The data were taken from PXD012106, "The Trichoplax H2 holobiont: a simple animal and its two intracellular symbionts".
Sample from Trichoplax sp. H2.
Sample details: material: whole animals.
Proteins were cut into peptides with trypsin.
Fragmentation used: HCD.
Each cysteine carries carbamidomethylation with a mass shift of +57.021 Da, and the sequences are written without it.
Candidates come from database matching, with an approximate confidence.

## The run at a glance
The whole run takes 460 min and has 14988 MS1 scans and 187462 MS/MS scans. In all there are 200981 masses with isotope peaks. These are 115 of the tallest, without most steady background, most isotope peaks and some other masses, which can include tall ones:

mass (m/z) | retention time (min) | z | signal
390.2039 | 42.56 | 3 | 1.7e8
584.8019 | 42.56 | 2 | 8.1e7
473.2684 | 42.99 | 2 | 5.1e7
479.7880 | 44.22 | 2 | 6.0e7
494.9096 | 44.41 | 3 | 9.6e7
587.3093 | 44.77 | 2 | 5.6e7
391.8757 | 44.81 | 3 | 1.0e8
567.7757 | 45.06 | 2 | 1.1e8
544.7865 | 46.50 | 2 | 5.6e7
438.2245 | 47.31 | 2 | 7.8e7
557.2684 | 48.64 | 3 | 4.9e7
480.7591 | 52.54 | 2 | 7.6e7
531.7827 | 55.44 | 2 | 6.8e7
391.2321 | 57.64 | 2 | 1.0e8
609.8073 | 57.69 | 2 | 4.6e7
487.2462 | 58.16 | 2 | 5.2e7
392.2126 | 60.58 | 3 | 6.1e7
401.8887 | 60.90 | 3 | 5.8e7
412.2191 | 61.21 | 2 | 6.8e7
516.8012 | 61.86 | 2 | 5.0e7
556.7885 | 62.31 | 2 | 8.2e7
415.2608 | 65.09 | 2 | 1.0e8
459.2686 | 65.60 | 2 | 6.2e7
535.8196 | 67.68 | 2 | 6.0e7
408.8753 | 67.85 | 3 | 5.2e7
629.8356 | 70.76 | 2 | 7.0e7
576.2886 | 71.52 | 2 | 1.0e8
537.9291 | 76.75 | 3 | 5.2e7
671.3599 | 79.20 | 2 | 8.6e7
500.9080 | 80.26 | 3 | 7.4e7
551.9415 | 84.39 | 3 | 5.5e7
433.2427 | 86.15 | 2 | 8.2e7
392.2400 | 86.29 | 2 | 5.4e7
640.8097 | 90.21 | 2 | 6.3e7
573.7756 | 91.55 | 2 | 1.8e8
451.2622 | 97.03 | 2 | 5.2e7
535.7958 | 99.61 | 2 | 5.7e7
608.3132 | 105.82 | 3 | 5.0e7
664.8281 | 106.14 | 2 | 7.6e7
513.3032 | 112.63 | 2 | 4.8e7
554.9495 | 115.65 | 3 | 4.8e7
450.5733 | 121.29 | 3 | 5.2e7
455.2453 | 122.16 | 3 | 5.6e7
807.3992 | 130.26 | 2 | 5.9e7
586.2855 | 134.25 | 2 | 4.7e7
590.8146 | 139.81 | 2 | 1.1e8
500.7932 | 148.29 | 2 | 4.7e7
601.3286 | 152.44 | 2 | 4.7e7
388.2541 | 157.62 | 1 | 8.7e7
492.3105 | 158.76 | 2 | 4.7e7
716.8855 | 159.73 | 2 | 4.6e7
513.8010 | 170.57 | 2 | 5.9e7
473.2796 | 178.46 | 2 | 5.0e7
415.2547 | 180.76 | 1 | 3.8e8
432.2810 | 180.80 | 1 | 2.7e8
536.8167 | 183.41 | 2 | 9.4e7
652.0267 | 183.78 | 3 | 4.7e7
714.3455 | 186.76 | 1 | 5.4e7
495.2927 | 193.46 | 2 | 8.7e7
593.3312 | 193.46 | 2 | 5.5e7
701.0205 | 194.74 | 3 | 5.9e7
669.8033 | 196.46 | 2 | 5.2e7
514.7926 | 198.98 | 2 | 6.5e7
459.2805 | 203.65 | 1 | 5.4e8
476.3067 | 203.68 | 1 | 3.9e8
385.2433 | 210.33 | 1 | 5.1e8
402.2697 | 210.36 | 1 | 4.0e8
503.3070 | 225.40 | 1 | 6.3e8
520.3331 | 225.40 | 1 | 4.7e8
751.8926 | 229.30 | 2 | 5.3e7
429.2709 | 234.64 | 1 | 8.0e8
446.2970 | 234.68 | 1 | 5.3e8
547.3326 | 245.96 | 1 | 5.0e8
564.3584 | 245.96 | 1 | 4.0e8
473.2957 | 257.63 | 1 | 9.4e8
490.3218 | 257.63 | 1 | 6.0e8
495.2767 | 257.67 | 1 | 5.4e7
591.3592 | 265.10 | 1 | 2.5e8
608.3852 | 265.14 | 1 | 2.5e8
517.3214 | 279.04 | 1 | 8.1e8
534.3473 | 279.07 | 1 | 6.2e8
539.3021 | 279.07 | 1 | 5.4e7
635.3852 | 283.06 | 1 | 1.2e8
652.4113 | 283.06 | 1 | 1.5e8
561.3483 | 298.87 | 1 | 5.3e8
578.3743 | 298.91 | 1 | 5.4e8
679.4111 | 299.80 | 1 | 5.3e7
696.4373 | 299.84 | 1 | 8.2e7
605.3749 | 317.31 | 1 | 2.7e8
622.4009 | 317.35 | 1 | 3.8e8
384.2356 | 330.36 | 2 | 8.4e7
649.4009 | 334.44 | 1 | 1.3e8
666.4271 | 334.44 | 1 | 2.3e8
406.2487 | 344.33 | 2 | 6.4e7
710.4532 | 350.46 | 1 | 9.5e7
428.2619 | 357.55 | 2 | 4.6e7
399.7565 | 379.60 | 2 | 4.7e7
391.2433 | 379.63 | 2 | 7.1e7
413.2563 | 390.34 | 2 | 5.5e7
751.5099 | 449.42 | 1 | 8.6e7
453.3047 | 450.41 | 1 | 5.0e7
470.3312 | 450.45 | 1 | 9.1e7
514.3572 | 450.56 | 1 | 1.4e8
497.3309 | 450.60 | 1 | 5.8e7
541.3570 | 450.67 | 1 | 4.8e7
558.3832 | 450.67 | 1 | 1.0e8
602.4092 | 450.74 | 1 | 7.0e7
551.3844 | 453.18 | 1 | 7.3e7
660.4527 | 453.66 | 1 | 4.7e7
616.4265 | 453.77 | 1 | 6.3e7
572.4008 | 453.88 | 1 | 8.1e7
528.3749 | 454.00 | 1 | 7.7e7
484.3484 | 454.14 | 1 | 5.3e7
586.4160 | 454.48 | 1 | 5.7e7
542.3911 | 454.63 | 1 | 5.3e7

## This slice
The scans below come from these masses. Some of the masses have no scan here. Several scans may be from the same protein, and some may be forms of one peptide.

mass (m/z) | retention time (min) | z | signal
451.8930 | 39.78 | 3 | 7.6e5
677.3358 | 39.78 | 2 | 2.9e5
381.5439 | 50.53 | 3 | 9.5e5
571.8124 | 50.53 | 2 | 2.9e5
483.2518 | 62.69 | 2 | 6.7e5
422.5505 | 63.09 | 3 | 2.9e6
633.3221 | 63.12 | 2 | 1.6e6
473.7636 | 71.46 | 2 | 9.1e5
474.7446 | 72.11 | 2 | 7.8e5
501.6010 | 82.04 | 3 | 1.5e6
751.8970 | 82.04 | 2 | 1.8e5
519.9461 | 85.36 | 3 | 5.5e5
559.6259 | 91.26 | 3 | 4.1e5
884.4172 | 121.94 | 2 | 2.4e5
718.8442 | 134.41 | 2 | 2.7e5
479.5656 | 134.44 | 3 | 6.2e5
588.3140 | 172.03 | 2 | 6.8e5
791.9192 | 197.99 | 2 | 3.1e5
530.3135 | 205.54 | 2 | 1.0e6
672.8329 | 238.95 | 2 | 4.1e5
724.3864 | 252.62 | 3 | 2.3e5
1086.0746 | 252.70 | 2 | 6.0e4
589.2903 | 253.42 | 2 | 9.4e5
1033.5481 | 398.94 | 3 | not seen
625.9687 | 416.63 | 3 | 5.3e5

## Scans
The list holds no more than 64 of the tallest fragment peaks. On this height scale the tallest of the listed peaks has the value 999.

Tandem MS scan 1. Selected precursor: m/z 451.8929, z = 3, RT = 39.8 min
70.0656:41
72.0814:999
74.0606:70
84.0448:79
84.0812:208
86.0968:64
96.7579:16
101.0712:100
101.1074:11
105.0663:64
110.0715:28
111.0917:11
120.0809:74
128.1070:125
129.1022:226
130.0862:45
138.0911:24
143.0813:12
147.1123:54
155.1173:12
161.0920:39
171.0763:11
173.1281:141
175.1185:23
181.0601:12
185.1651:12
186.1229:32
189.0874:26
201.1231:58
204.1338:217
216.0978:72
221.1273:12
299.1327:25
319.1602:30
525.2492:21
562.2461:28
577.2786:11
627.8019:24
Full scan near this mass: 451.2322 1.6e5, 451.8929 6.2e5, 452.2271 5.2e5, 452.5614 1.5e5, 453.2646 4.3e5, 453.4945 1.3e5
Likeliest peptide: VTSQTFKNEDGK [99%]
From: Uncharacterized protein (TRIADDRAFT_59044, B3S4D3, Trichoplax adhaerens)
Explained peaks: [(72.0814, "imm. V"), (74.0606, "y1(2+)"), (84.0448, "imm. E-18"), (84.0812, "imm. K-17"), (101.0712, "imm. Q"), (101.1074, "imm. K"), (120.0809, "imm. F"), (129.1022, "y1-18"), (130.0862, "y1-17"), (147.1123, "y1"), (161.0920, "internal TS-28"), (171.0763, "internal TS-18"), (173.1281, "a2"), (186.1229, "y2-18"), (189.0874, "internal TS"), (201.1231, "b2"), (204.1338, "y2"), (216.0978, "internal SQ"), (319.1602, "y3"), (525.2492, "y9-17(2+)"), (562.2461, "y5"), (577.2786, "y10(2+)"), (627.8019, "y11(2+)")]

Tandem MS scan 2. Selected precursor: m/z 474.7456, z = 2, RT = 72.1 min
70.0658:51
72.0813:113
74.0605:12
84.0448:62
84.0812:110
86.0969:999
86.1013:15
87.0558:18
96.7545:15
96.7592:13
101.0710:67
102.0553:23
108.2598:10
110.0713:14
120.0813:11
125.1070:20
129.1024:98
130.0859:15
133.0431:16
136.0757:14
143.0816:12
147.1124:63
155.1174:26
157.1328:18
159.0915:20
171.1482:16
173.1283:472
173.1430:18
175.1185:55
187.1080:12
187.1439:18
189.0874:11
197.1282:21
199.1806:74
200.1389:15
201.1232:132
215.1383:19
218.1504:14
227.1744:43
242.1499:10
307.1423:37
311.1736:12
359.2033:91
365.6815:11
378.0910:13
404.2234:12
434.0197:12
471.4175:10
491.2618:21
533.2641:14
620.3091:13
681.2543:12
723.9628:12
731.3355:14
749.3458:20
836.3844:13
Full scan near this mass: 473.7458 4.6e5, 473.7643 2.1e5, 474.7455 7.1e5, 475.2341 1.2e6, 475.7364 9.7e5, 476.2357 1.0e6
Likeliest peptide: SIQEALCK [95%]
From: Uncharacterized protein (TRIADDRAFT_59044, B3S4D3, Trichoplax adhaerens)
Explained peaks: [(84.0448, "imm. E-18"), (84.0812, "imm. K-17"), (86.0969, "imm. L/I"), (101.0710, "imm. Q"), (102.0553, "imm. E"), (129.1024, "y1-18"), (130.0859, "y1-17"), (133.0431, "imm. C(cam)"), (147.1124, "y1"), (173.1283, "a2"), (201.1232, "b2"), (242.1499, "internal IQ"), (307.1423, "y2"), (311.1736, "b3-18"), (365.6815, "y6-18(2+)"), (491.2618, "y4"), (620.3091, "y5"), (731.3355, "y6-17")]

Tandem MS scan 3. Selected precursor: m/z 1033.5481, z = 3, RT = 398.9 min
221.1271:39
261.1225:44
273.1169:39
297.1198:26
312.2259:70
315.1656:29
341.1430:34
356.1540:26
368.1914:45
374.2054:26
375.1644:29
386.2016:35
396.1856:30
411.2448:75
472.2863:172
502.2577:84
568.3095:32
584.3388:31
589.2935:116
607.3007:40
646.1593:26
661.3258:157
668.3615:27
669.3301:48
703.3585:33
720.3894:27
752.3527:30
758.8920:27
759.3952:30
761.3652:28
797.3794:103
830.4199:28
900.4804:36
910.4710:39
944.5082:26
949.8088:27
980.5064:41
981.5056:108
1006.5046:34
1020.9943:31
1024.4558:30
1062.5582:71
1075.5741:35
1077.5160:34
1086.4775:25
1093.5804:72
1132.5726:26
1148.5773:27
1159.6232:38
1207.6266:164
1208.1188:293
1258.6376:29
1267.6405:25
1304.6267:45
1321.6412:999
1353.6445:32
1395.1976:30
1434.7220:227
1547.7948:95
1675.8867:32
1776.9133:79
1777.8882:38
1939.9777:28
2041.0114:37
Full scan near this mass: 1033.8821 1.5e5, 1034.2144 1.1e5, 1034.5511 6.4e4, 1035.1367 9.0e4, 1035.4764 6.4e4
Likeliest peptide: VVLSNATPYITYTQLLPNEALQEEHVR [99%]
From: Pyridine nucleotide-disulfide oxidoreductase domain-containing protein 2 (TRIADDRAFT_33061, B3SBY0, Trichoplax adhaerens)
Explained peaks: [(261.1225, "internal PY"), (273.1169, "internal SNA"), (312.2259, "b3"), (315.1656, "internal LSN"), (341.1430, "internal PNE"), (374.2054, "internal PYI"), (386.2016, "internal LSNA"), (411.2448, "y3"), (584.3388, "b6"), (661.3258, "y11(2+)"), (668.3615, "b7-17"), (669.3301, "y5"), (797.3794, "y6"), (910.4710, "y7"), (981.5056, "y8"), (1159.6232, "b11"), (1207.6266, "y20(2+)"), (1208.1188, "y20(2+)+i"), (1304.6267, "y11-17"), (1321.6412, "y11"), (1434.7220, "y12"), (1547.7948, "y13"), (1675.8867, "y14"), (1776.9133, "y15"), (1939.9777, "y16"), (2041.0114, "y17")]

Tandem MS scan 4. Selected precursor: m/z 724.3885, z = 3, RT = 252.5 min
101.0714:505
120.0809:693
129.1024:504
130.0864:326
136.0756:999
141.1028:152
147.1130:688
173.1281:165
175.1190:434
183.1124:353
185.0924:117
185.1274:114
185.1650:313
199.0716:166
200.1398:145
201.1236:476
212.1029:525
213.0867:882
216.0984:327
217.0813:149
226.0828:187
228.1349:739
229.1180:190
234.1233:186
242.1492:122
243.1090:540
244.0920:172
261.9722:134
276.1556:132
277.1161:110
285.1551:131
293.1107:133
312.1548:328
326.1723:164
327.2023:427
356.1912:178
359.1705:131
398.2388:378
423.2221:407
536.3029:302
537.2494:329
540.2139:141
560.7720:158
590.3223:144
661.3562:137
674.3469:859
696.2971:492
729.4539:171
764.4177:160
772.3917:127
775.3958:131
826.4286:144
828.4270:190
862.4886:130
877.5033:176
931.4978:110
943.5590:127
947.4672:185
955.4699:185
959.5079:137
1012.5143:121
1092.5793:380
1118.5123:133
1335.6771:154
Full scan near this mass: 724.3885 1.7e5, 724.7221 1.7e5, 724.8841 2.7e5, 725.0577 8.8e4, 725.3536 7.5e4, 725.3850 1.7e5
Likeliest peptide: INVAINQLPNFTATPNTTNK [90%]
From: Pyridine nucleotide-disulfide oxidoreductase domain-containing protein 2 (TRIADDRAFT_33061, B3SBY0, Trichoplax adhaerens)
Explained peaks: [(101.0714, "imm. Q"), (120.0809, "imm. F"), (129.1024, "y1-18"), (130.0864, "y1-17"), (147.1130, "y1"), (200.1398, "a2"), (228.1349, "b2"), (285.1551, "internal NVA"), (327.2023, "b3"), (356.1912, "internal INQ"), (359.1705, "internal PNF"), (398.2388, "b4"), (674.3469, "y6"), (775.3958, "y7"), (828.4270, "y8-18")]

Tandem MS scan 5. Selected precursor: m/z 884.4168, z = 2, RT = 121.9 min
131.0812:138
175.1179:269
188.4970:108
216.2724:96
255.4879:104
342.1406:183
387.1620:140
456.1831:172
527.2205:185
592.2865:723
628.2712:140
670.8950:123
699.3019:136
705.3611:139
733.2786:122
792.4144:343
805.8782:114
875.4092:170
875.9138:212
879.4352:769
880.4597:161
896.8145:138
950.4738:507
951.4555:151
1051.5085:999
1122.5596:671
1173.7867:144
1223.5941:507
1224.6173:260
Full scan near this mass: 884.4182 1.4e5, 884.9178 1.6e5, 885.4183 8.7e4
Likeliest peptide: SASGGGGATATASSLGSCLR [90%]
From: TOG domain-containing protein (TRIADDRAFT_53253, B3RNQ8, Trichoplax adhaerens)
Explained peaks: [(131.0812, "a2"), (175.1179, "y1"), (342.1406, "b5-18"), (456.1831, "b7-18"), (527.2205, "b8-18"), (592.2865, "y5"), (628.2712, "b9-18"), (699.3019, "b10-18"), (705.3611, "y6"), (792.4144, "y7"), (875.4092, "parent-18(2+)"), (875.9138, "parent-17(2+)"), (879.4352, "y8"), (950.4738, "y9"), (1051.5085, "y10"), (1122.5596, "y11"), (1223.5941, "y12")]

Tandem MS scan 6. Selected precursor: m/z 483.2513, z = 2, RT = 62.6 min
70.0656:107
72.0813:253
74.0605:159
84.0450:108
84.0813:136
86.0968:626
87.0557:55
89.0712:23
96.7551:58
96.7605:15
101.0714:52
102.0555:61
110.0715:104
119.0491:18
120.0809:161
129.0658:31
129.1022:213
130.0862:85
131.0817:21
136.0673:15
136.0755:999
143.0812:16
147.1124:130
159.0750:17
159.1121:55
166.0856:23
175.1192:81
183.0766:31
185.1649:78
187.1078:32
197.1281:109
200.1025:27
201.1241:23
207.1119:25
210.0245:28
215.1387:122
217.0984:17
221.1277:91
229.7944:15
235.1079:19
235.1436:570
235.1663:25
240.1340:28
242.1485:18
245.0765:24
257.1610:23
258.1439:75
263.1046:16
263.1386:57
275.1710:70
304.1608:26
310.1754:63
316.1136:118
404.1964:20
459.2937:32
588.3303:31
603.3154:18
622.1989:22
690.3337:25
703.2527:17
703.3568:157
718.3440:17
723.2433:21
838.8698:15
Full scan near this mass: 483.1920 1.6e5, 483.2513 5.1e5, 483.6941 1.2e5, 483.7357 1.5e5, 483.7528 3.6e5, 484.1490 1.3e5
Likeliest peptide: YVDEALQK [98%]
From: Uncharacterized protein (TRIADDRAFT_59044, B3S4D3, Trichoplax adhaerens)
Explained peaks: [(72.0813, "imm. V"), (84.0450, "imm. E-18"), (84.0813, "imm. K-17"), (86.0968, "imm. L/I"), (101.0714, "imm. Q"), (102.0555, "imm. E"), (129.1022, "y1-18"), (130.0862, "y1-17"), (136.0755, "imm. Y"), (147.1124, "y1"), (235.1436, "a2"), (242.1485, "internal LQ"), (245.0765, "internal DE"), (257.1610, "y2-18"), (258.1439, "y2-17"), (263.1386, "b2"), (275.1710, "y2"), (316.1136, "internal DEA"), (459.2937, "y4"), (588.3303, "y5"), (703.3568, "y6")]

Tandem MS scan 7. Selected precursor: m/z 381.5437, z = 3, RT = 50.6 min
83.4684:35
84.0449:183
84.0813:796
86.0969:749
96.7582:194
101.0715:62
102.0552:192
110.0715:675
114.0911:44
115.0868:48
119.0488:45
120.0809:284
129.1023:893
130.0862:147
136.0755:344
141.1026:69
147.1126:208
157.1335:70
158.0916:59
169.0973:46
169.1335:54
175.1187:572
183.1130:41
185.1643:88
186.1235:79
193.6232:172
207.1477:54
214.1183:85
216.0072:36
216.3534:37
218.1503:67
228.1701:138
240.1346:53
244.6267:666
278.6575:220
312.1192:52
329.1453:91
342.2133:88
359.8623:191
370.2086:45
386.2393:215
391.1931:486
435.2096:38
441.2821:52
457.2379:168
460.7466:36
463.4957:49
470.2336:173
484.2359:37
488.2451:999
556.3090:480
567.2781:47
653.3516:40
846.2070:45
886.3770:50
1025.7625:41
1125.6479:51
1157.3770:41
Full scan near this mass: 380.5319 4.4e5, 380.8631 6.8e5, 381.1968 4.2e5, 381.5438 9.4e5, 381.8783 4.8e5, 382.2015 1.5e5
Likeliest peptide: VKNVDVPTDR [99%]
From: RRM domain-containing protein (TRIADDRAFT_9217, B3RQ15, Trichoplax adhaerens)
Explained peaks: [(84.0813, "imm. K-17"), (158.0916, "y1-17"), (175.1187, "y1"), (228.1701, "b2"), (244.6267, "y4(2+)"), (278.6575, "b5(2+)"), (329.1453, "internal NVD"), (342.2133, "b3"), (391.1931, "y3"), (441.2821, "b4"), (457.2379, "internal KNVD"), (470.2336, "y4-18"), (488.2451, "y4"), (556.3090, "b5")]

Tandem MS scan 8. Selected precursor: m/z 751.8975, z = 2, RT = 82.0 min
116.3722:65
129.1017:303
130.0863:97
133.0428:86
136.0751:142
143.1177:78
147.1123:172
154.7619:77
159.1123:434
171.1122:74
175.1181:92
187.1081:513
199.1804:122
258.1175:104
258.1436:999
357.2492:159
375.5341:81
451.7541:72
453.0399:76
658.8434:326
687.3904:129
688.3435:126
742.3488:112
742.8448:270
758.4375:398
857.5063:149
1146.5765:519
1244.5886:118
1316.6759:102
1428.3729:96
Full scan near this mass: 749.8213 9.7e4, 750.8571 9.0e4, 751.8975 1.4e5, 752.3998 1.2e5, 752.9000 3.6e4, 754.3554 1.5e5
Likeliest peptide: SVAVCEVGSEKPIK [99%]
From: LisH domain-containing protein (TRIADDRAFT_18846, B3RM39, Trichoplax adhaerens)
Explained peaks: [(129.1017, "y1-18"), (130.0863, "y1-17"), (133.0428, "imm. C(cam)"), (143.1177, "internal VA-28"), (147.1123, "y1"), (159.1123, "a2"), (171.1122, "internal VA"), (187.1081, "b2"), (258.1436, "b3"), (357.2492, "y3"), (658.8434, "y12(2+)"), (758.4375, "y7"), (857.5063, "y8"), (1146.5765, "y10"), (1316.6759, "y12")]

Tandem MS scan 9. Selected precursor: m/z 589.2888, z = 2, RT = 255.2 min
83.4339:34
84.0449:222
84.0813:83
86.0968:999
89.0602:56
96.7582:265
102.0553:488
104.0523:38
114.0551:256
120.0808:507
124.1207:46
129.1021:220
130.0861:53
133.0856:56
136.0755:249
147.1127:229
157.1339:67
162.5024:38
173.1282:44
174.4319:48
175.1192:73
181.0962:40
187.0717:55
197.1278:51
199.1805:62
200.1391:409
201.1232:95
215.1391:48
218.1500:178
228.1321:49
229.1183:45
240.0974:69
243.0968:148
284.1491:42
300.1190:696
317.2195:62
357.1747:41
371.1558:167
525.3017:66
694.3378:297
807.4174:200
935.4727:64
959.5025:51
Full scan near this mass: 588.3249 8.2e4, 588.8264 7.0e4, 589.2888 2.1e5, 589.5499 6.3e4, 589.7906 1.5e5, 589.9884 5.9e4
Likeliest peptide: (ac)-AEGAIDDFVAK [99%]
From: Uncharacterized protein (TRIADDRAFT_59044, B3S4D3, Trichoplax adhaerens)
Explained peaks: [(84.0449, "imm. E-18"), (84.0813, "imm. K-17"), (86.0968, "imm. L/I"), (102.0553, "imm. E"), (114.0551, "b1"), (120.0808, "imm. F"), (129.1021, "y1-18"), (130.0861, "y1-17"), (147.1127, "y1"), (187.0717, "internal EG"), (200.1391, "y2-18"), (201.1232, "y2-17"), (218.1500, "y2"), (229.1183, "internal ID"), (243.0968, "b2"), (300.1190, "b3"), (317.2195, "y3"), (357.1747, "internal GAID"), (371.1558, "b4"), (694.3378, "y6"), (807.4174, "y7"), (935.4727, "y9")]

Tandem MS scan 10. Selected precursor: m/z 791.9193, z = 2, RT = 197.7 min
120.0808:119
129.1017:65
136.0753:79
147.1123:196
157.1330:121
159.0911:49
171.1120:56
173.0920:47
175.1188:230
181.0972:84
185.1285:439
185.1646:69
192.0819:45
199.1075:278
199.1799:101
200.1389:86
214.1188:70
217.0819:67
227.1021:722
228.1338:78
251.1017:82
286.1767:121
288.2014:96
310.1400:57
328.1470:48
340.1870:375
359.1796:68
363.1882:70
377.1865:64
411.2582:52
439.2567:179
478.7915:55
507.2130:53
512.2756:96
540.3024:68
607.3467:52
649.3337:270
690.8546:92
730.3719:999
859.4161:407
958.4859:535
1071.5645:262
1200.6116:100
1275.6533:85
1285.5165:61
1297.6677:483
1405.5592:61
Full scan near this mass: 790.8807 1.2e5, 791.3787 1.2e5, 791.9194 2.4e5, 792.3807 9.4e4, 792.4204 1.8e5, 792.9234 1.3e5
Likeliest peptide: LATPEIVEPSEEIR [99%]
From: TOG domain-containing protein (TRIADDRAFT_53253, B3RNQ8, Trichoplax adhaerens)
Explained peaks: [(157.1330, "a2"), (171.1120, "internal TP-28"), (173.0920, "internal AT"), (175.1188, "y1"), (181.0972, "internal TP-18"), (185.1285, "b2"), (199.1075, "internal TP"), (217.0819, "internal SE"), (227.1021, "internal PE"), (286.1767, "b3"), (288.2014, "y2"), (340.1870, "internal PEI"), (439.2567, "internal PEIV"), (512.2756, "b5"), (607.3467, "b6-18"), (649.3337, "y11(2+)"), (690.8546, "y12-18(2+)"), (730.3719, "y6"), (859.4161, "y7"), (958.4859, "y8"), (1071.5645, "y9"), (1200.6116, "y10"), (1297.6677, "y11")]

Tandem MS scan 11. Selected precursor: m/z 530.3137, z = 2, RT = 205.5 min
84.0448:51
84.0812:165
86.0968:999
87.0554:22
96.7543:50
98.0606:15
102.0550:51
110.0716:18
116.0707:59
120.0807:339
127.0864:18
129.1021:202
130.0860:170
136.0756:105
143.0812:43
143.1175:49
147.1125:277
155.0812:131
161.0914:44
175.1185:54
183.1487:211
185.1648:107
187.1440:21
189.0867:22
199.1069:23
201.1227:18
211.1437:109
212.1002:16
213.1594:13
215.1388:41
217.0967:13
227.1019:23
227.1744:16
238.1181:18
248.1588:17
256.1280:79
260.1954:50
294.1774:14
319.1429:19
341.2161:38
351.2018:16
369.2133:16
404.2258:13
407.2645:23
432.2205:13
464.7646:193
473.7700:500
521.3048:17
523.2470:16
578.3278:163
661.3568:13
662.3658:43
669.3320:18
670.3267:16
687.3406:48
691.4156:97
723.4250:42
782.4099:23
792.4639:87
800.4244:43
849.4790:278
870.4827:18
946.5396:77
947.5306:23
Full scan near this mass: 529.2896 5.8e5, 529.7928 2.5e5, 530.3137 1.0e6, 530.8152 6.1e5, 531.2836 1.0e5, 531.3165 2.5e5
Likeliest peptide: LPGTLGNFIK [99%]
From: Glutathione peroxidase (TRIADDRAFT_9015, B3S3Q7, Trichoplax adhaerens)
Explained peaks: [(84.0812, "imm. K-17"), (86.0968, "imm. L/I"), (87.0554, "imm. N"), (120.0807, "imm. F"), (127.0864, "internal PG-28"), (129.1021, "y1-18"), (130.0860, "y1-17"), (147.1125, "y1"), (155.0812, "internal PG"), (183.1487, "a2"), (187.1440, "internal TL-28"), (211.1437, "b2"), (215.1388, "internal TL"), (238.1181, "internal PGT-18"), (256.1280, "internal PGT"), (260.1954, "y2"), (341.2161, "a4"), (351.2018, "b4-18"), (369.2133, "b4"), (407.2645, "y3"), (432.2205, "internal LGNF"), (464.7646, "y9-18(2+)"), (473.7700, "y9(2+)"), (521.3048, "y4"), (578.3278, "y5"), (691.4156, "y6"), (782.4099, "b8-18"), (792.4639, "y7"), (800.4244, "b8"), (849.4790, "y8"), (946.5396, "y9")]

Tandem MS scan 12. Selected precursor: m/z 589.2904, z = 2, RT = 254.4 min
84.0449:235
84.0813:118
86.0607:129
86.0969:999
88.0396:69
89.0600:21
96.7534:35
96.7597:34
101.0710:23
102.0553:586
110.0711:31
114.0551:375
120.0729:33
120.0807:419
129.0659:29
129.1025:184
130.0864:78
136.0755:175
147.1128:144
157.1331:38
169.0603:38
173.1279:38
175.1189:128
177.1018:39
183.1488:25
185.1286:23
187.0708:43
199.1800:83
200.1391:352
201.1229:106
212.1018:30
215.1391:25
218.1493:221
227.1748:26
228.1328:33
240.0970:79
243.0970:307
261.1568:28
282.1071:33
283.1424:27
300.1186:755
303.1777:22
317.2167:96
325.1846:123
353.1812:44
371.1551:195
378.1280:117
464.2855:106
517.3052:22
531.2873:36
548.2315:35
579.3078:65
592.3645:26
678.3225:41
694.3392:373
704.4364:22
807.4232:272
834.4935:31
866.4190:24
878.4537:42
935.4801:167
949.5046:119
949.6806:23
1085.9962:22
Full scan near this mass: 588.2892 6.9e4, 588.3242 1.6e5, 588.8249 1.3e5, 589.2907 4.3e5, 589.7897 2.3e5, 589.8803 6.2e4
The same precursor as scan 9. Shared peaks include scan 9's b3, b4, y1, y2, y3, y6, y7 and y9.
Likeliest peptide: (ac)-AEGAIDDFVAK [99%]
From: Uncharacterized protein (TRIADDRAFT_59044, B3S4D3, Trichoplax adhaerens)
Explained peaks: [(84.0449, "imm. E-18"), (84.0813, "imm. K-17"), (86.0607, "a1"), (86.0969, "imm. L/I"), (88.0396, "imm. D"), (101.0710, "internal GA-28"), (102.0553, "imm. E"), (114.0551, "b1"), (120.0807, "imm. F"), (129.0659, "internal GA"), (129.1025, "y1-18"), (130.0864, "y1-17"), (147.1128, "y1"), (157.1331, "internal AI-28"), (169.0603, "internal EG-18"), (185.1286, "internal AI"), (187.0708, "internal EG"), (200.1391, "y2-18"), (201.1229, "y2-17"), (218.1493, "y2"), (243.0970, "b2"), (282.1071, "b3-18"), (300.1186, "b3"), (317.2167, "y3"), (371.1551, "b4"), (378.1280, "internal DDF"), (464.2855, "y4"), (579.3078, "y5"), (694.3392, "y6"), (807.4232, "y7"), (878.4537, "y8"), (935.4801, "y9")]

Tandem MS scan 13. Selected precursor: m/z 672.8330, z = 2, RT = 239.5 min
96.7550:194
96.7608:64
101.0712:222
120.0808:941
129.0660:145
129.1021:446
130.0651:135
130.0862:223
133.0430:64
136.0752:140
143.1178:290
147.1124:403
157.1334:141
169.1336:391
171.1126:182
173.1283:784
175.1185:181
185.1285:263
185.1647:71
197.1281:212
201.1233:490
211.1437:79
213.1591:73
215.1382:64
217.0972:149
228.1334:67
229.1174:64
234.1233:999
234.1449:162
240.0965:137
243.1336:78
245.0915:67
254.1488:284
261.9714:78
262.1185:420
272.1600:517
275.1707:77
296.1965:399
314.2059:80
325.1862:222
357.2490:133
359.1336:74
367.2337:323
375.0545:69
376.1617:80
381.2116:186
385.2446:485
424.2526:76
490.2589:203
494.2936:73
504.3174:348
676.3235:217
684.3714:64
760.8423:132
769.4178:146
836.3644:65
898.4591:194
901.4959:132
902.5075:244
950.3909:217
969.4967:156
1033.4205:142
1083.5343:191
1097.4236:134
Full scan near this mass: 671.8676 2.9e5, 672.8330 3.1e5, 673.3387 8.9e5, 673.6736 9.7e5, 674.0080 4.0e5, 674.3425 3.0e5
Likeliest peptide: NFNAEFQLFSK [99%]
From: Glutathione peroxidase (TRIADDRAFT_9015, B3S3Q7, Trichoplax adhaerens)
Explained peaks: [(101.0712, "imm. Q"), (120.0808, "imm. F"), (129.1021, "y1-18"), (130.0862, "y1-17"), (147.1124, "y1"), (234.1233, "a2"), (234.1449, "y2"), (245.0915, "b2-17"), (262.1185, "b2"), (359.1336, "b3-17"), (376.1617, "b3"), (381.2116, "y3"), (494.2936, "y4"), (769.4178, "y6"), (898.4591, "y7"), (969.4967, "y8"), (1083.5343, "y9")]
Probable second peptide in the scan: ISLALPVGAVM(ox)NCADNTGAK (3+), giving b2 201.1233, y3 275.1707, b3 314.2059, b4 385.2446, y5 490.2589, y7 676.3235, y9 950.3909, y10 1097.4236

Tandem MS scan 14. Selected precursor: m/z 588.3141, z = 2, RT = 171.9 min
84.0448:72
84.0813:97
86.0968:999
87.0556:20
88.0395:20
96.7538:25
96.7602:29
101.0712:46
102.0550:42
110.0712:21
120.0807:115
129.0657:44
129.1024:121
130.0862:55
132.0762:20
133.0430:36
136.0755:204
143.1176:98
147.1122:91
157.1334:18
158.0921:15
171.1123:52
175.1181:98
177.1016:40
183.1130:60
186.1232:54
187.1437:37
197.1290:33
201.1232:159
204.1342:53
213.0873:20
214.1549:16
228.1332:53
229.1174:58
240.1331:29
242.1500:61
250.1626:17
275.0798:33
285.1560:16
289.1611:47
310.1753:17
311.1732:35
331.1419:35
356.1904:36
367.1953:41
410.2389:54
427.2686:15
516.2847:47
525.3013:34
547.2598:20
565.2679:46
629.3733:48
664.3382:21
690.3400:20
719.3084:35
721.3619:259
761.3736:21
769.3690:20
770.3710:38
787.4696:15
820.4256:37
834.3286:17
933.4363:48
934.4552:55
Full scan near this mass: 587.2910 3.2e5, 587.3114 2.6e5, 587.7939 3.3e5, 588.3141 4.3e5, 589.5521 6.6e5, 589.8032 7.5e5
Likeliest peptide: AGLNVGVFENR [99%]
From: Pyridine nucleotide-disulfide oxidoreductase domain-containing protein 2 (TRIADDRAFT_33061, B3SBY0, Trichoplax adhaerens)
Explained peaks: [(84.0448, "imm. E-18"), (86.0968, "imm. L/I"), (87.0556, "imm. N"), (101.0712, "a2"), (102.0550, "imm. E"), (120.0807, "imm. F"), (129.0657, "b2"), (143.1176, "internal GL-28"), (158.0921, "y1-17"), (171.1123, "internal GL"), (175.1181, "y1"), (214.1549, "a3"), (228.1332, "internal LN"), (242.1500, "b3"), (285.1560, "internal GLN"), (289.1611, "y2"), (356.1904, "b4"), (547.2598, "y4-18"), (565.2679, "y4"), (664.3382, "y5"), (721.3619, "y6"), (820.4256, "y7")]

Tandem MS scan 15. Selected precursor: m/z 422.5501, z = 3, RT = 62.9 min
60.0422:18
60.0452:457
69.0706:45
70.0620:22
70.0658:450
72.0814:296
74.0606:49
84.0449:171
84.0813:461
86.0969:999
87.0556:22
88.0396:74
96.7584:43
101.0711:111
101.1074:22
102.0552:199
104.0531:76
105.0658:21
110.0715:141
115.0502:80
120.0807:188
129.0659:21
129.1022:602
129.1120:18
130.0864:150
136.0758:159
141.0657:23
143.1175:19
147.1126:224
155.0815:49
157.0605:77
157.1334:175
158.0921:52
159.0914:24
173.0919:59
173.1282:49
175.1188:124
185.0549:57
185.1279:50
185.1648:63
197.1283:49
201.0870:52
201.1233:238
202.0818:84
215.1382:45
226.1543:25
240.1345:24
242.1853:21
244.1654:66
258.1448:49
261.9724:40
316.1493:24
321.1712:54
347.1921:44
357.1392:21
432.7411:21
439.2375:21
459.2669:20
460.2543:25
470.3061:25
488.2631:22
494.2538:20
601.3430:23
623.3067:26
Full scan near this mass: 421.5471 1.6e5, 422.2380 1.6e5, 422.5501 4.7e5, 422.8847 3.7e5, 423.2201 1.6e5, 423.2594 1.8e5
Likeliest peptide: SNAEIKEFAEK [99%]
From: Glutathione peroxidase (TRIADDRAFT_9015, B3S3Q7, Trichoplax adhaerens)
Explained peaks: [(60.0452, "a1"), (74.0606, "y1(2+)"), (84.0449, "imm. E-18"), (84.0813, "imm. K-17"), (86.0969, "imm. L/I"), (87.0556, "imm. N"), (101.1074, "imm. K"), (102.0552, "imm. E"), (120.0807, "imm. F"), (129.1022, "y1-18"), (130.0864, "y1-17"), (147.1126, "y1"), (185.0549, "b2-17"), (202.0818, "b2"), (258.1448, "y2-18"), (347.1921, "y3"), (432.7411, "y7(2+)"), (488.2631, "y8-18(2+)"), (494.2538, "y4"), (623.3067, "y5")]

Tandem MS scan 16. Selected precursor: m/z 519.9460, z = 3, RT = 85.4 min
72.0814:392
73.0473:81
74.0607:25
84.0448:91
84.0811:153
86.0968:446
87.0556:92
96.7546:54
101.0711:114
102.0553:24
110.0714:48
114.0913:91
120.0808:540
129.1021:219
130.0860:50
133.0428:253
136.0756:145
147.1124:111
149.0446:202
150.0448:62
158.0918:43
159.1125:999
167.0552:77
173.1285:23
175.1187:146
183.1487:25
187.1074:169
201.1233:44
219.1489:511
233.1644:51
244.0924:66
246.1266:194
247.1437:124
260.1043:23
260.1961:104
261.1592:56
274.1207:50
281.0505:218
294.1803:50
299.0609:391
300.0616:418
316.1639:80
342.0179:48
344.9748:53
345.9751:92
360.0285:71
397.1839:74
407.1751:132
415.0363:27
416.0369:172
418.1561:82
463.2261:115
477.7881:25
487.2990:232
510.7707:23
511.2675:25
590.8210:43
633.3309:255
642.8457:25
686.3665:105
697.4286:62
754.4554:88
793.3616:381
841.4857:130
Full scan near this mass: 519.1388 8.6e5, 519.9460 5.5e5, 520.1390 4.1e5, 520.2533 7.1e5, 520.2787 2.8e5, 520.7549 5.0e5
Likeliest peptide: SVSSQDLSGPIPSKR [99%]
From: Uncharacterized protein (TRIADDRAFT_59044, B3S4D3, Trichoplax adhaerens)
Explained peaks: [(72.0814, "imm. V"), (84.0448, "imm. Q-17"), (84.0811, "imm. K-17"), (86.0968, "imm. L/I"), (101.0711, "imm. Q"), (158.0918, "y1-17"), (159.1125, "a2"), (175.1187, "y1"), (187.1074, "b2"), (418.1561, "internal SSQD"), (477.7881, "y9(2+)"), (487.2990, "y4"), (590.8210, "y11-17(2+)"), (642.8457, "y12(2+)"), (686.3665, "y13(2+)"), (697.4286, "y6"), (754.4554, "y7"), (841.4857, "y8")]
Probable second peptide in the scan: FVCLGGSSGR (2+), giving b2 247.1437, b3 407.1751, y5 463.2261, y7 633.3309, y8 793.3616

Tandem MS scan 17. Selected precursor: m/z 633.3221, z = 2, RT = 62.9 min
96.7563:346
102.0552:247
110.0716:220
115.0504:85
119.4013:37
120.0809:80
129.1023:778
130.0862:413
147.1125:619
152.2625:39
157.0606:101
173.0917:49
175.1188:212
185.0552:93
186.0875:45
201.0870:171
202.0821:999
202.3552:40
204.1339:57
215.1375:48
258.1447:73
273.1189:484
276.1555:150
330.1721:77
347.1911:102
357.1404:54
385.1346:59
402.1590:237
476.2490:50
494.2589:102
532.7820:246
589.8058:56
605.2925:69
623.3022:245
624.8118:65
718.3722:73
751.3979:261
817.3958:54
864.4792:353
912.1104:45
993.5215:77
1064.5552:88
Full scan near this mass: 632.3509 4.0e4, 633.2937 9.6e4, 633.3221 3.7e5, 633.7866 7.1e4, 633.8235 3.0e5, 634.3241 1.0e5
The same neutral mass as scan 15, in a different charge state and at about the same time. The peaks in common include that scan's b2, y1, y3, y4 and y5.
Likeliest peptide: SNAEIKEFAEK [99%]
From: Glutathione peroxidase (TRIADDRAFT_9015, B3S3Q7, Trichoplax adhaerens)
Explained peaks: [(102.0552, "imm. E"), (120.0809, "imm. F"), (129.1023, "y1-18"), (130.0862, "y1-17"), (147.1125, "y1"), (173.0917, "internal AE-28"), (185.0552, "b2-17"), (186.0875, "internal NA"), (201.0870, "internal AE"), (202.0821, "b2"), (258.1447, "y2-18"), (273.1189, "b3"), (276.1555, "y2"), (347.1911, "y3"), (385.1346, "b4-17"), (402.1590, "b4"), (476.2490, "y4-18"), (494.2589, "y4"), (532.7820, "y9(2+)"), (589.8058, "y10(2+)"), (605.2925, "y5-18"), (623.3022, "y5"), (624.8118, "parent-17(2+)"), (751.3979, "y6"), (864.4792, "y7"), (993.5215, "y8"), (1064.5552, "y9")]

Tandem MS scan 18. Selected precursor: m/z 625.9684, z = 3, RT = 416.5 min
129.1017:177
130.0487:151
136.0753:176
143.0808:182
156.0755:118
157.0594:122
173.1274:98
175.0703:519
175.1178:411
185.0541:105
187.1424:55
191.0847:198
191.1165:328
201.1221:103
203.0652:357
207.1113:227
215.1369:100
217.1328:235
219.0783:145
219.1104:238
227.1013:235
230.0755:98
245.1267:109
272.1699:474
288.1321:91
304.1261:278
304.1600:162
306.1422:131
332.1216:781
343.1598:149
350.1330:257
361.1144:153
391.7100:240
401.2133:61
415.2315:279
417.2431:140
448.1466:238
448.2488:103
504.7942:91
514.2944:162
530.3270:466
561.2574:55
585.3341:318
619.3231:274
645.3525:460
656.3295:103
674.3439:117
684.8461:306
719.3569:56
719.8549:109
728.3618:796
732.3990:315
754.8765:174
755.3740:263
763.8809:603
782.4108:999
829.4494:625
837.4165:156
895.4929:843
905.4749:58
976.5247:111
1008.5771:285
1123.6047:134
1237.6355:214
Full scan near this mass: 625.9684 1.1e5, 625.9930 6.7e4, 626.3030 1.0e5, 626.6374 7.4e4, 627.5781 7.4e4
Likeliest peptide: DSFASMNDILHDLLER [99%]
From: Uncharacterized protein (TRIADDRAFT_59044, B3S4D3, Trichoplax adhaerens)
Explained peaks: [(175.0703, "a2"), (175.1178, "y1"), (185.0541, "b2-18"), (191.0847, "internal SM-28"), (191.1165, "internal FA-28"), (203.0652, "b2"), (219.0783, "internal SM"), (219.1104, "internal FA"), (230.0755, "internal ND"), (288.1321, "internal SFA-18"), (304.1600, "y2"), (306.1422, "internal SFA"), (332.1216, "b3-18"), (343.1598, "internal NDI"), (350.1330, "b3"), (361.1144, "internal MND"), (391.7100, "y6(2+)"), (417.2431, "y3"), (448.1466, "internal SMND"), (448.2488, "y7(2+)"), (504.7942, "y8(2+)"), (530.3270, "y4"), (619.3231, "y10(2+)"), (645.3525, "y5"), (684.8461, "y11(2+)"), (719.3569, "y12-18(2+)"), (719.8549, "y12-17(2+)"), (728.3618, "y12(2+)"), (754.8765, "y13-18(2+)"), (755.3740, "y13-17(2+)"), (763.8809, "y13(2+)"), (782.4108, "y6"), (837.4165, "y14(2+)"), (895.4929, "y7"), (1008.5771, "y8"), (1123.6047, "y9"), (1237.6355, "y10")]
Probable second peptide in the scan: QGFIDLPEFPFALEPR (3+), giving y2 272.1699, y3 401.2133, y4 514.2944, y5 585.3341, b6 674.3439, y6 732.3990, y7 829.4494, y8 976.5247

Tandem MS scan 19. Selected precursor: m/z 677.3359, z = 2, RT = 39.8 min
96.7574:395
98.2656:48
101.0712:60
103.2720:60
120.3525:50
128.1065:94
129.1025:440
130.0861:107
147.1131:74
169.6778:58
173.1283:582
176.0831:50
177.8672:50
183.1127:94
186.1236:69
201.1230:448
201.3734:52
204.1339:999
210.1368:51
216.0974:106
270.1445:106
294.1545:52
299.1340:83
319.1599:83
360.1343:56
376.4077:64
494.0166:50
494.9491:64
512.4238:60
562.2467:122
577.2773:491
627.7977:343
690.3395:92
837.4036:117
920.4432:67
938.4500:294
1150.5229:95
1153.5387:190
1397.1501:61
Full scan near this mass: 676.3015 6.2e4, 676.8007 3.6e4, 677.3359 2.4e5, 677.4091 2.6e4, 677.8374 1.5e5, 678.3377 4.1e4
The same neutral mass as scan 1, at another charge and at about the same time. The peaks in common include scan 1's b2, y1, y2, y3, y5, y10(2+) and y11(2+).
Likeliest peptide: VTSQTFKNEDGK [99%]
From: Uncharacterized protein (TRIADDRAFT_59044, B3S4D3, Trichoplax adhaerens)
Explained peaks: [(101.0712, "imm. Q"), (129.1025, "y1-18"), (130.0861, "y1-17"), (147.1131, "y1"), (173.1283, "a2"), (183.1127, "b2-18"), (186.1236, "y2-18"), (201.1230, "b2"), (204.1339, "y2"), (216.0974, "internal SQ"), (270.1445, "b3-18"), (319.1599, "y3"), (562.2467, "y5"), (577.2773, "y10(2+)"), (627.7977, "y11(2+)"), (690.3395, "y6"), (837.4036, "y7"), (920.4432, "y8-18"), (938.4500, "y8"), (1150.5229, "b10"), (1153.5387, "y10")]

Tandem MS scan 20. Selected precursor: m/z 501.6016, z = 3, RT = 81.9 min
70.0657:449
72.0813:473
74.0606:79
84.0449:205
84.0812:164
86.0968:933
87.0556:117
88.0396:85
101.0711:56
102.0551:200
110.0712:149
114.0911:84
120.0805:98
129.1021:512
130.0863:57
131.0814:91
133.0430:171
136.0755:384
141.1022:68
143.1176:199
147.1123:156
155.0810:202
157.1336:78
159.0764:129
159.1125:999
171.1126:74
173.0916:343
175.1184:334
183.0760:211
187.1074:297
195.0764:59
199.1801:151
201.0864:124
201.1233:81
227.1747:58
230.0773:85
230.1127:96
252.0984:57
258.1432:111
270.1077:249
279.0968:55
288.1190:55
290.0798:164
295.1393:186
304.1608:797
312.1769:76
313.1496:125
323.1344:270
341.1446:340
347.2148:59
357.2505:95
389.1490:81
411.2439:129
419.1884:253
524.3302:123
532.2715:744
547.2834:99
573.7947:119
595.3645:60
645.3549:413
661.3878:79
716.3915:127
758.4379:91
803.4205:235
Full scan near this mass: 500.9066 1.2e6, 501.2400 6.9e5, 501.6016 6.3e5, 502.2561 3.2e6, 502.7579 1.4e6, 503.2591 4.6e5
Same neutral mass as scan 8, in a different charge state and at about the same time. Shared peaks include scan 8's b2, b3, y1, y3 and y7.
Likeliest peptide: SVAVCEVGSEKPIK [90%]
From: LisH domain-containing protein (TRIADDRAFT_18846, B3RM39, Trichoplax adhaerens)
Explained peaks: [(70.0657, "imm. P"), (72.0813, "imm. V"), (74.0606, "y1(2+)"), (84.0449, "imm. E-18"), (84.0812, "imm. K-17"), (86.0968, "imm. L/I"), (102.0551, "imm. E"), (129.1021, "y1-18"), (130.0863, "y1-17"), (133.0430, "imm. C(cam)"), (147.1123, "y1"), (159.1125, "a2"), (187.1074, "b2"), (258.1432, "b3"), (357.2505, "y3"), (389.1490, "internal VCE"), (573.7947, "y10(2+)"), (758.4379, "y7")]
Probable second peptide in the scan: EASAIIDER (2+), giving y1 175.1184, b2 201.0864, b3 288.1190, y2 304.1608, y3 419.1884, y4 532.2715, y5 645.3549, y6 716.3915, y7 803.4205

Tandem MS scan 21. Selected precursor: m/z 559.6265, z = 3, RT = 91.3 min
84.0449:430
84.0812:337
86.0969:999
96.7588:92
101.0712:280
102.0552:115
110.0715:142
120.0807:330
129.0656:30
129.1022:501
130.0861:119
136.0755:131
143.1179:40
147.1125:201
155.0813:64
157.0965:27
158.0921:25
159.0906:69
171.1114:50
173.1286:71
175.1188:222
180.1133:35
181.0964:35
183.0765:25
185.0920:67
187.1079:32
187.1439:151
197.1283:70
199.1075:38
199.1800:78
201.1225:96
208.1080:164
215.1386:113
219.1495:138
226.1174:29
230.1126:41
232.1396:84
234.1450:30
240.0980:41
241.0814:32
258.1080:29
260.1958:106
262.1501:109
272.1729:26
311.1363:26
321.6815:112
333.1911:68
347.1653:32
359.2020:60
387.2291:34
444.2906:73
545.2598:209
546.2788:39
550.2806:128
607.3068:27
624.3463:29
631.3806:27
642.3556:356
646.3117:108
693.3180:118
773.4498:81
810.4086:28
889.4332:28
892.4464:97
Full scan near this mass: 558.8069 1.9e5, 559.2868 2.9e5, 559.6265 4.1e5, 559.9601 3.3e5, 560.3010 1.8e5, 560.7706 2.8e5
Likeliest peptide: TPEHEVITQPSVSPR [90%]
From: Uncharacterized protein (TRIADDRAFT_59044, B3S4D3, Trichoplax adhaerens)
Explained peaks: [(84.0449, "imm. E-18"), (86.0969, "imm. L/I"), (101.0712, "imm. Q"), (102.0552, "imm. E"), (110.0715, "imm. H"), (158.0921, "y1-17"), (171.1114, "a2"), (175.1188, "y1"), (181.0964, "b2-18"), (199.1075, "b2"), (272.1729, "y2"), (321.6815, "y6(2+)"), (347.1653, "b6(2+)"), (359.2020, "y3"), (624.3463, "y6-18"), (642.3556, "y6"), (693.3180, "b6"), (889.4332, "b8-18")]

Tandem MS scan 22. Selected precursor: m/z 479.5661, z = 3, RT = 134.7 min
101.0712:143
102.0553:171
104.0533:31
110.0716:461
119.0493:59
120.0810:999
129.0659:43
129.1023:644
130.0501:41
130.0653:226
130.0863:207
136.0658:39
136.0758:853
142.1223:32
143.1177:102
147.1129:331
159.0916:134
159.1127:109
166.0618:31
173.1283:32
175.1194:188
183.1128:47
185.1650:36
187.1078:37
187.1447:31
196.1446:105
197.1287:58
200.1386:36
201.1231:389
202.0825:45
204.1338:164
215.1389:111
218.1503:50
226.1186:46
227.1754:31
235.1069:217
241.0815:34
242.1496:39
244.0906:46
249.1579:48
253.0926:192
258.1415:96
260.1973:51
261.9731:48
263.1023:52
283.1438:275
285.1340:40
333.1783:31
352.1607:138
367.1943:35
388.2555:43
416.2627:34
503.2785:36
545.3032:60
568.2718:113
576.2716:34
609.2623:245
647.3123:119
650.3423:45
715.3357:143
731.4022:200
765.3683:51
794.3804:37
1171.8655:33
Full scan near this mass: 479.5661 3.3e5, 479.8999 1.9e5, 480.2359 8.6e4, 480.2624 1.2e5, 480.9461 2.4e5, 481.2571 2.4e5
Likeliest peptide: DHVQEIFSNYGK [99%]
From: RRM domain-containing protein (TRIADDRAFT_9217, B3RQ15, Trichoplax adhaerens)
Explained peaks: [(101.0712, "imm. Q"), (102.0553, "imm. E"), (110.0716, "imm. H"), (120.0810, "imm. F"), (129.1023, "y1-18"), (130.0863, "y1-17"), (136.0758, "imm. Y"), (147.1129, "y1"), (187.1078, "y2-17"), (202.0825, "internal SN"), (204.1338, "y2"), (235.1069, "internal FS"), (253.0926, "b2"), (352.1607, "b3"), (367.1943, "y3"), (568.2718, "y5"), (609.2623, "b5"), (715.3357, "y6")]

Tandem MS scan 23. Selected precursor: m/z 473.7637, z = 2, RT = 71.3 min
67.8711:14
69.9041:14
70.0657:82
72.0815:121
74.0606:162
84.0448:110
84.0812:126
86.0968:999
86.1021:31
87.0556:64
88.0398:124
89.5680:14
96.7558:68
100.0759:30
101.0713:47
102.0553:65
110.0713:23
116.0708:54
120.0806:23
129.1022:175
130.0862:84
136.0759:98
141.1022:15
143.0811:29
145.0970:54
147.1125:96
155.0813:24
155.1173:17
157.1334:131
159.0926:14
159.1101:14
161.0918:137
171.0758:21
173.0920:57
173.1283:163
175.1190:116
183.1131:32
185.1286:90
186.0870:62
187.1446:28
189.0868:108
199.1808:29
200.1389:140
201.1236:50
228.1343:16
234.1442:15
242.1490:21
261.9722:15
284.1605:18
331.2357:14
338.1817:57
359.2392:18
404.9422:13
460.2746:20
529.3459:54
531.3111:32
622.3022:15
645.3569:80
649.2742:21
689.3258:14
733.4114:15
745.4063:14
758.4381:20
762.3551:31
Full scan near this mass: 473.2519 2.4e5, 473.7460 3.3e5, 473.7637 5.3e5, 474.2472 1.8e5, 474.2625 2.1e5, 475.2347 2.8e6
Likeliest peptide: TSINAEIAK [99%]
From: Uncharacterized protein (TRIADDRAFT_59044, B3S4D3, Trichoplax adhaerens)
Explained peaks: [(74.0606, "a1"), (84.0448, "imm. E-18"), (84.0812, "imm. K-17"), (86.0968, "imm. L/I"), (87.0556, "imm. N"), (102.0553, "imm. E"), (129.1022, "y1-18"), (130.0862, "y1-17"), (147.1125, "y1"), (157.1334, "internal IA-28"), (161.0918, "a2"), (171.0758, "b2-18"), (185.1286, "internal IA"), (186.0870, "internal NA"), (189.0868, "b2"), (200.1389, "y2-18"), (201.1236, "y2-17"), (228.1343, "internal IN"), (284.1605, "b3-18"), (331.2357, "y3"), (460.2746, "y4"), (531.3111, "y5"), (645.3569, "y6"), (758.4381, "y7")]

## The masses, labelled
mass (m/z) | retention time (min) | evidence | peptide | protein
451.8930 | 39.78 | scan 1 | VTSQTFKNEDGK | Uncharacterized protein (B3S4D3)
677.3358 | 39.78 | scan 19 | VTSQTFKNEDGK | Uncharacterized protein (B3S4D3)
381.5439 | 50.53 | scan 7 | VKNVDVPTDR | RRM domain-containing protein (B3RQ15)
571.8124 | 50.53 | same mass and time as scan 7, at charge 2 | VKNVDVPTDR | RRM domain-containing protein (B3RQ15)
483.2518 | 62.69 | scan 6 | YVDEALQK | Uncharacterized protein (B3S4D3)
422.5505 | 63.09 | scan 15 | SNAEIKEFAEK | Glutathione peroxidase (B3S3Q7)
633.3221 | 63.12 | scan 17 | SNAEIKEFAEK | Glutathione peroxidase (B3S3Q7)
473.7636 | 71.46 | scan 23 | TSINAEIAK | Uncharacterized protein (B3S4D3)
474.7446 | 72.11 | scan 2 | SIQEALCK | Uncharacterized protein (B3S4D3)
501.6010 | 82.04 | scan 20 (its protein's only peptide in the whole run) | SVAVCEVGSEKPIK | LisH domain-containing protein (B3RM39) (rests on one peptide)
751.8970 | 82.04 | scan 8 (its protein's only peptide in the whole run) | SVAVCEVGSEKPIK | LisH domain-containing protein (B3RM39) (rests on one peptide)
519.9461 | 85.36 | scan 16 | SVSSQDLSGPIPSKR | Uncharacterized protein (B3S4D3)
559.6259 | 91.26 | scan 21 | TPEHEVITQPSVSPR | Uncharacterized protein (B3S4D3)
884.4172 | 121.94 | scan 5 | SASGGGGATATASSLGSCLR | TOG domain-containing protein (B3RNQ8)
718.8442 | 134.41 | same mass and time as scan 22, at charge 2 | DHVQEIFSNYGK | RRM domain-containing protein (B3RQ15)
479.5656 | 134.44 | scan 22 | DHVQEIFSNYGK | RRM domain-containing protein (B3RQ15)
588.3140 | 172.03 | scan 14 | AGLNVGVFENR | Pyridine nucleotide-disulfide oxidoreductase domain-containing protein 2 (B3SBY0)
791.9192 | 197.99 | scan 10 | LATPEIVEPSEEIR | TOG domain-containing protein (B3RNQ8)
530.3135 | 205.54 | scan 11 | LPGTLGNFIK | Glutathione peroxidase (B3S3Q7)
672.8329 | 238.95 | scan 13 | NFNAEFQLFSK | Glutathione peroxidase (B3S3Q7)
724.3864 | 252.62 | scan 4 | INVAINQLPNFTATPNTTNK | Pyridine nucleotide-disulfide oxidoreductase domain-containing protein 2 (B3SBY0)
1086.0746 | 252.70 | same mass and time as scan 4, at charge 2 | INVAINQLPNFTATPNTTNK | Pyridine nucleotide-disulfide oxidoreductase domain-containing protein 2 (B3SBY0)
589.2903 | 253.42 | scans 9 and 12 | (ac)-AEGAIDDFVAK | Uncharacterized protein (B3S4D3)
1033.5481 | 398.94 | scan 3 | VVLSNATPYITYTQLLPNEALQEEHVR | Pyridine nucleotide-disulfide oxidoreductase domain-containing protein 2 (B3SBY0)
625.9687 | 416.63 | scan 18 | DSFASMNDILHDLLER | Uncharacterized protein (B3S4D3)

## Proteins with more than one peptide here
- Scans 1, 2, 6, 9, 12, 16, 18, 19, 21 and 23: 8 peptides of Uncharacterized protein (TRIADDRAFT_59044, B3S4D3, Trichoplax adhaerens). These scans cover residues 2-12, 51-59, 246-253, 289-296, 468-482, 488-502, 1159-1170 and 1199-1214 of its 1241 residues.
- Scans 3, 4 and 14: 3 peptides of Pyridine nucleotide-disulfide oxidoreductase domain-containing protein 2 (TRIADDRAFT_33061, B3SBY0, Trichoplax adhaerens). These scans cover residues 61-71, 345-371 and 385-404 of its 472 residues.
- Scans 5 and 10: 2 peptides of TOG domain-containing protein (TRIADDRAFT_53253, B3RNQ8, Trichoplax adhaerens). These scans cover residues 112-125 and 427-446 of its 780 residues.
- Scans 7 and 22: 2 peptides of RRM domain-containing protein (TRIADDRAFT_9217, B3RQ15, Trichoplax adhaerens). These scans cover residues 13-34 of its 74 residues.
- Scans 11, 13, 15 and 17: 3 peptides of Glutathione peroxidase (TRIADDRAFT_9015, B3S3Q7, Trichoplax adhaerens). These scans cover residues 3-24 and 43-52 of its 76 residues.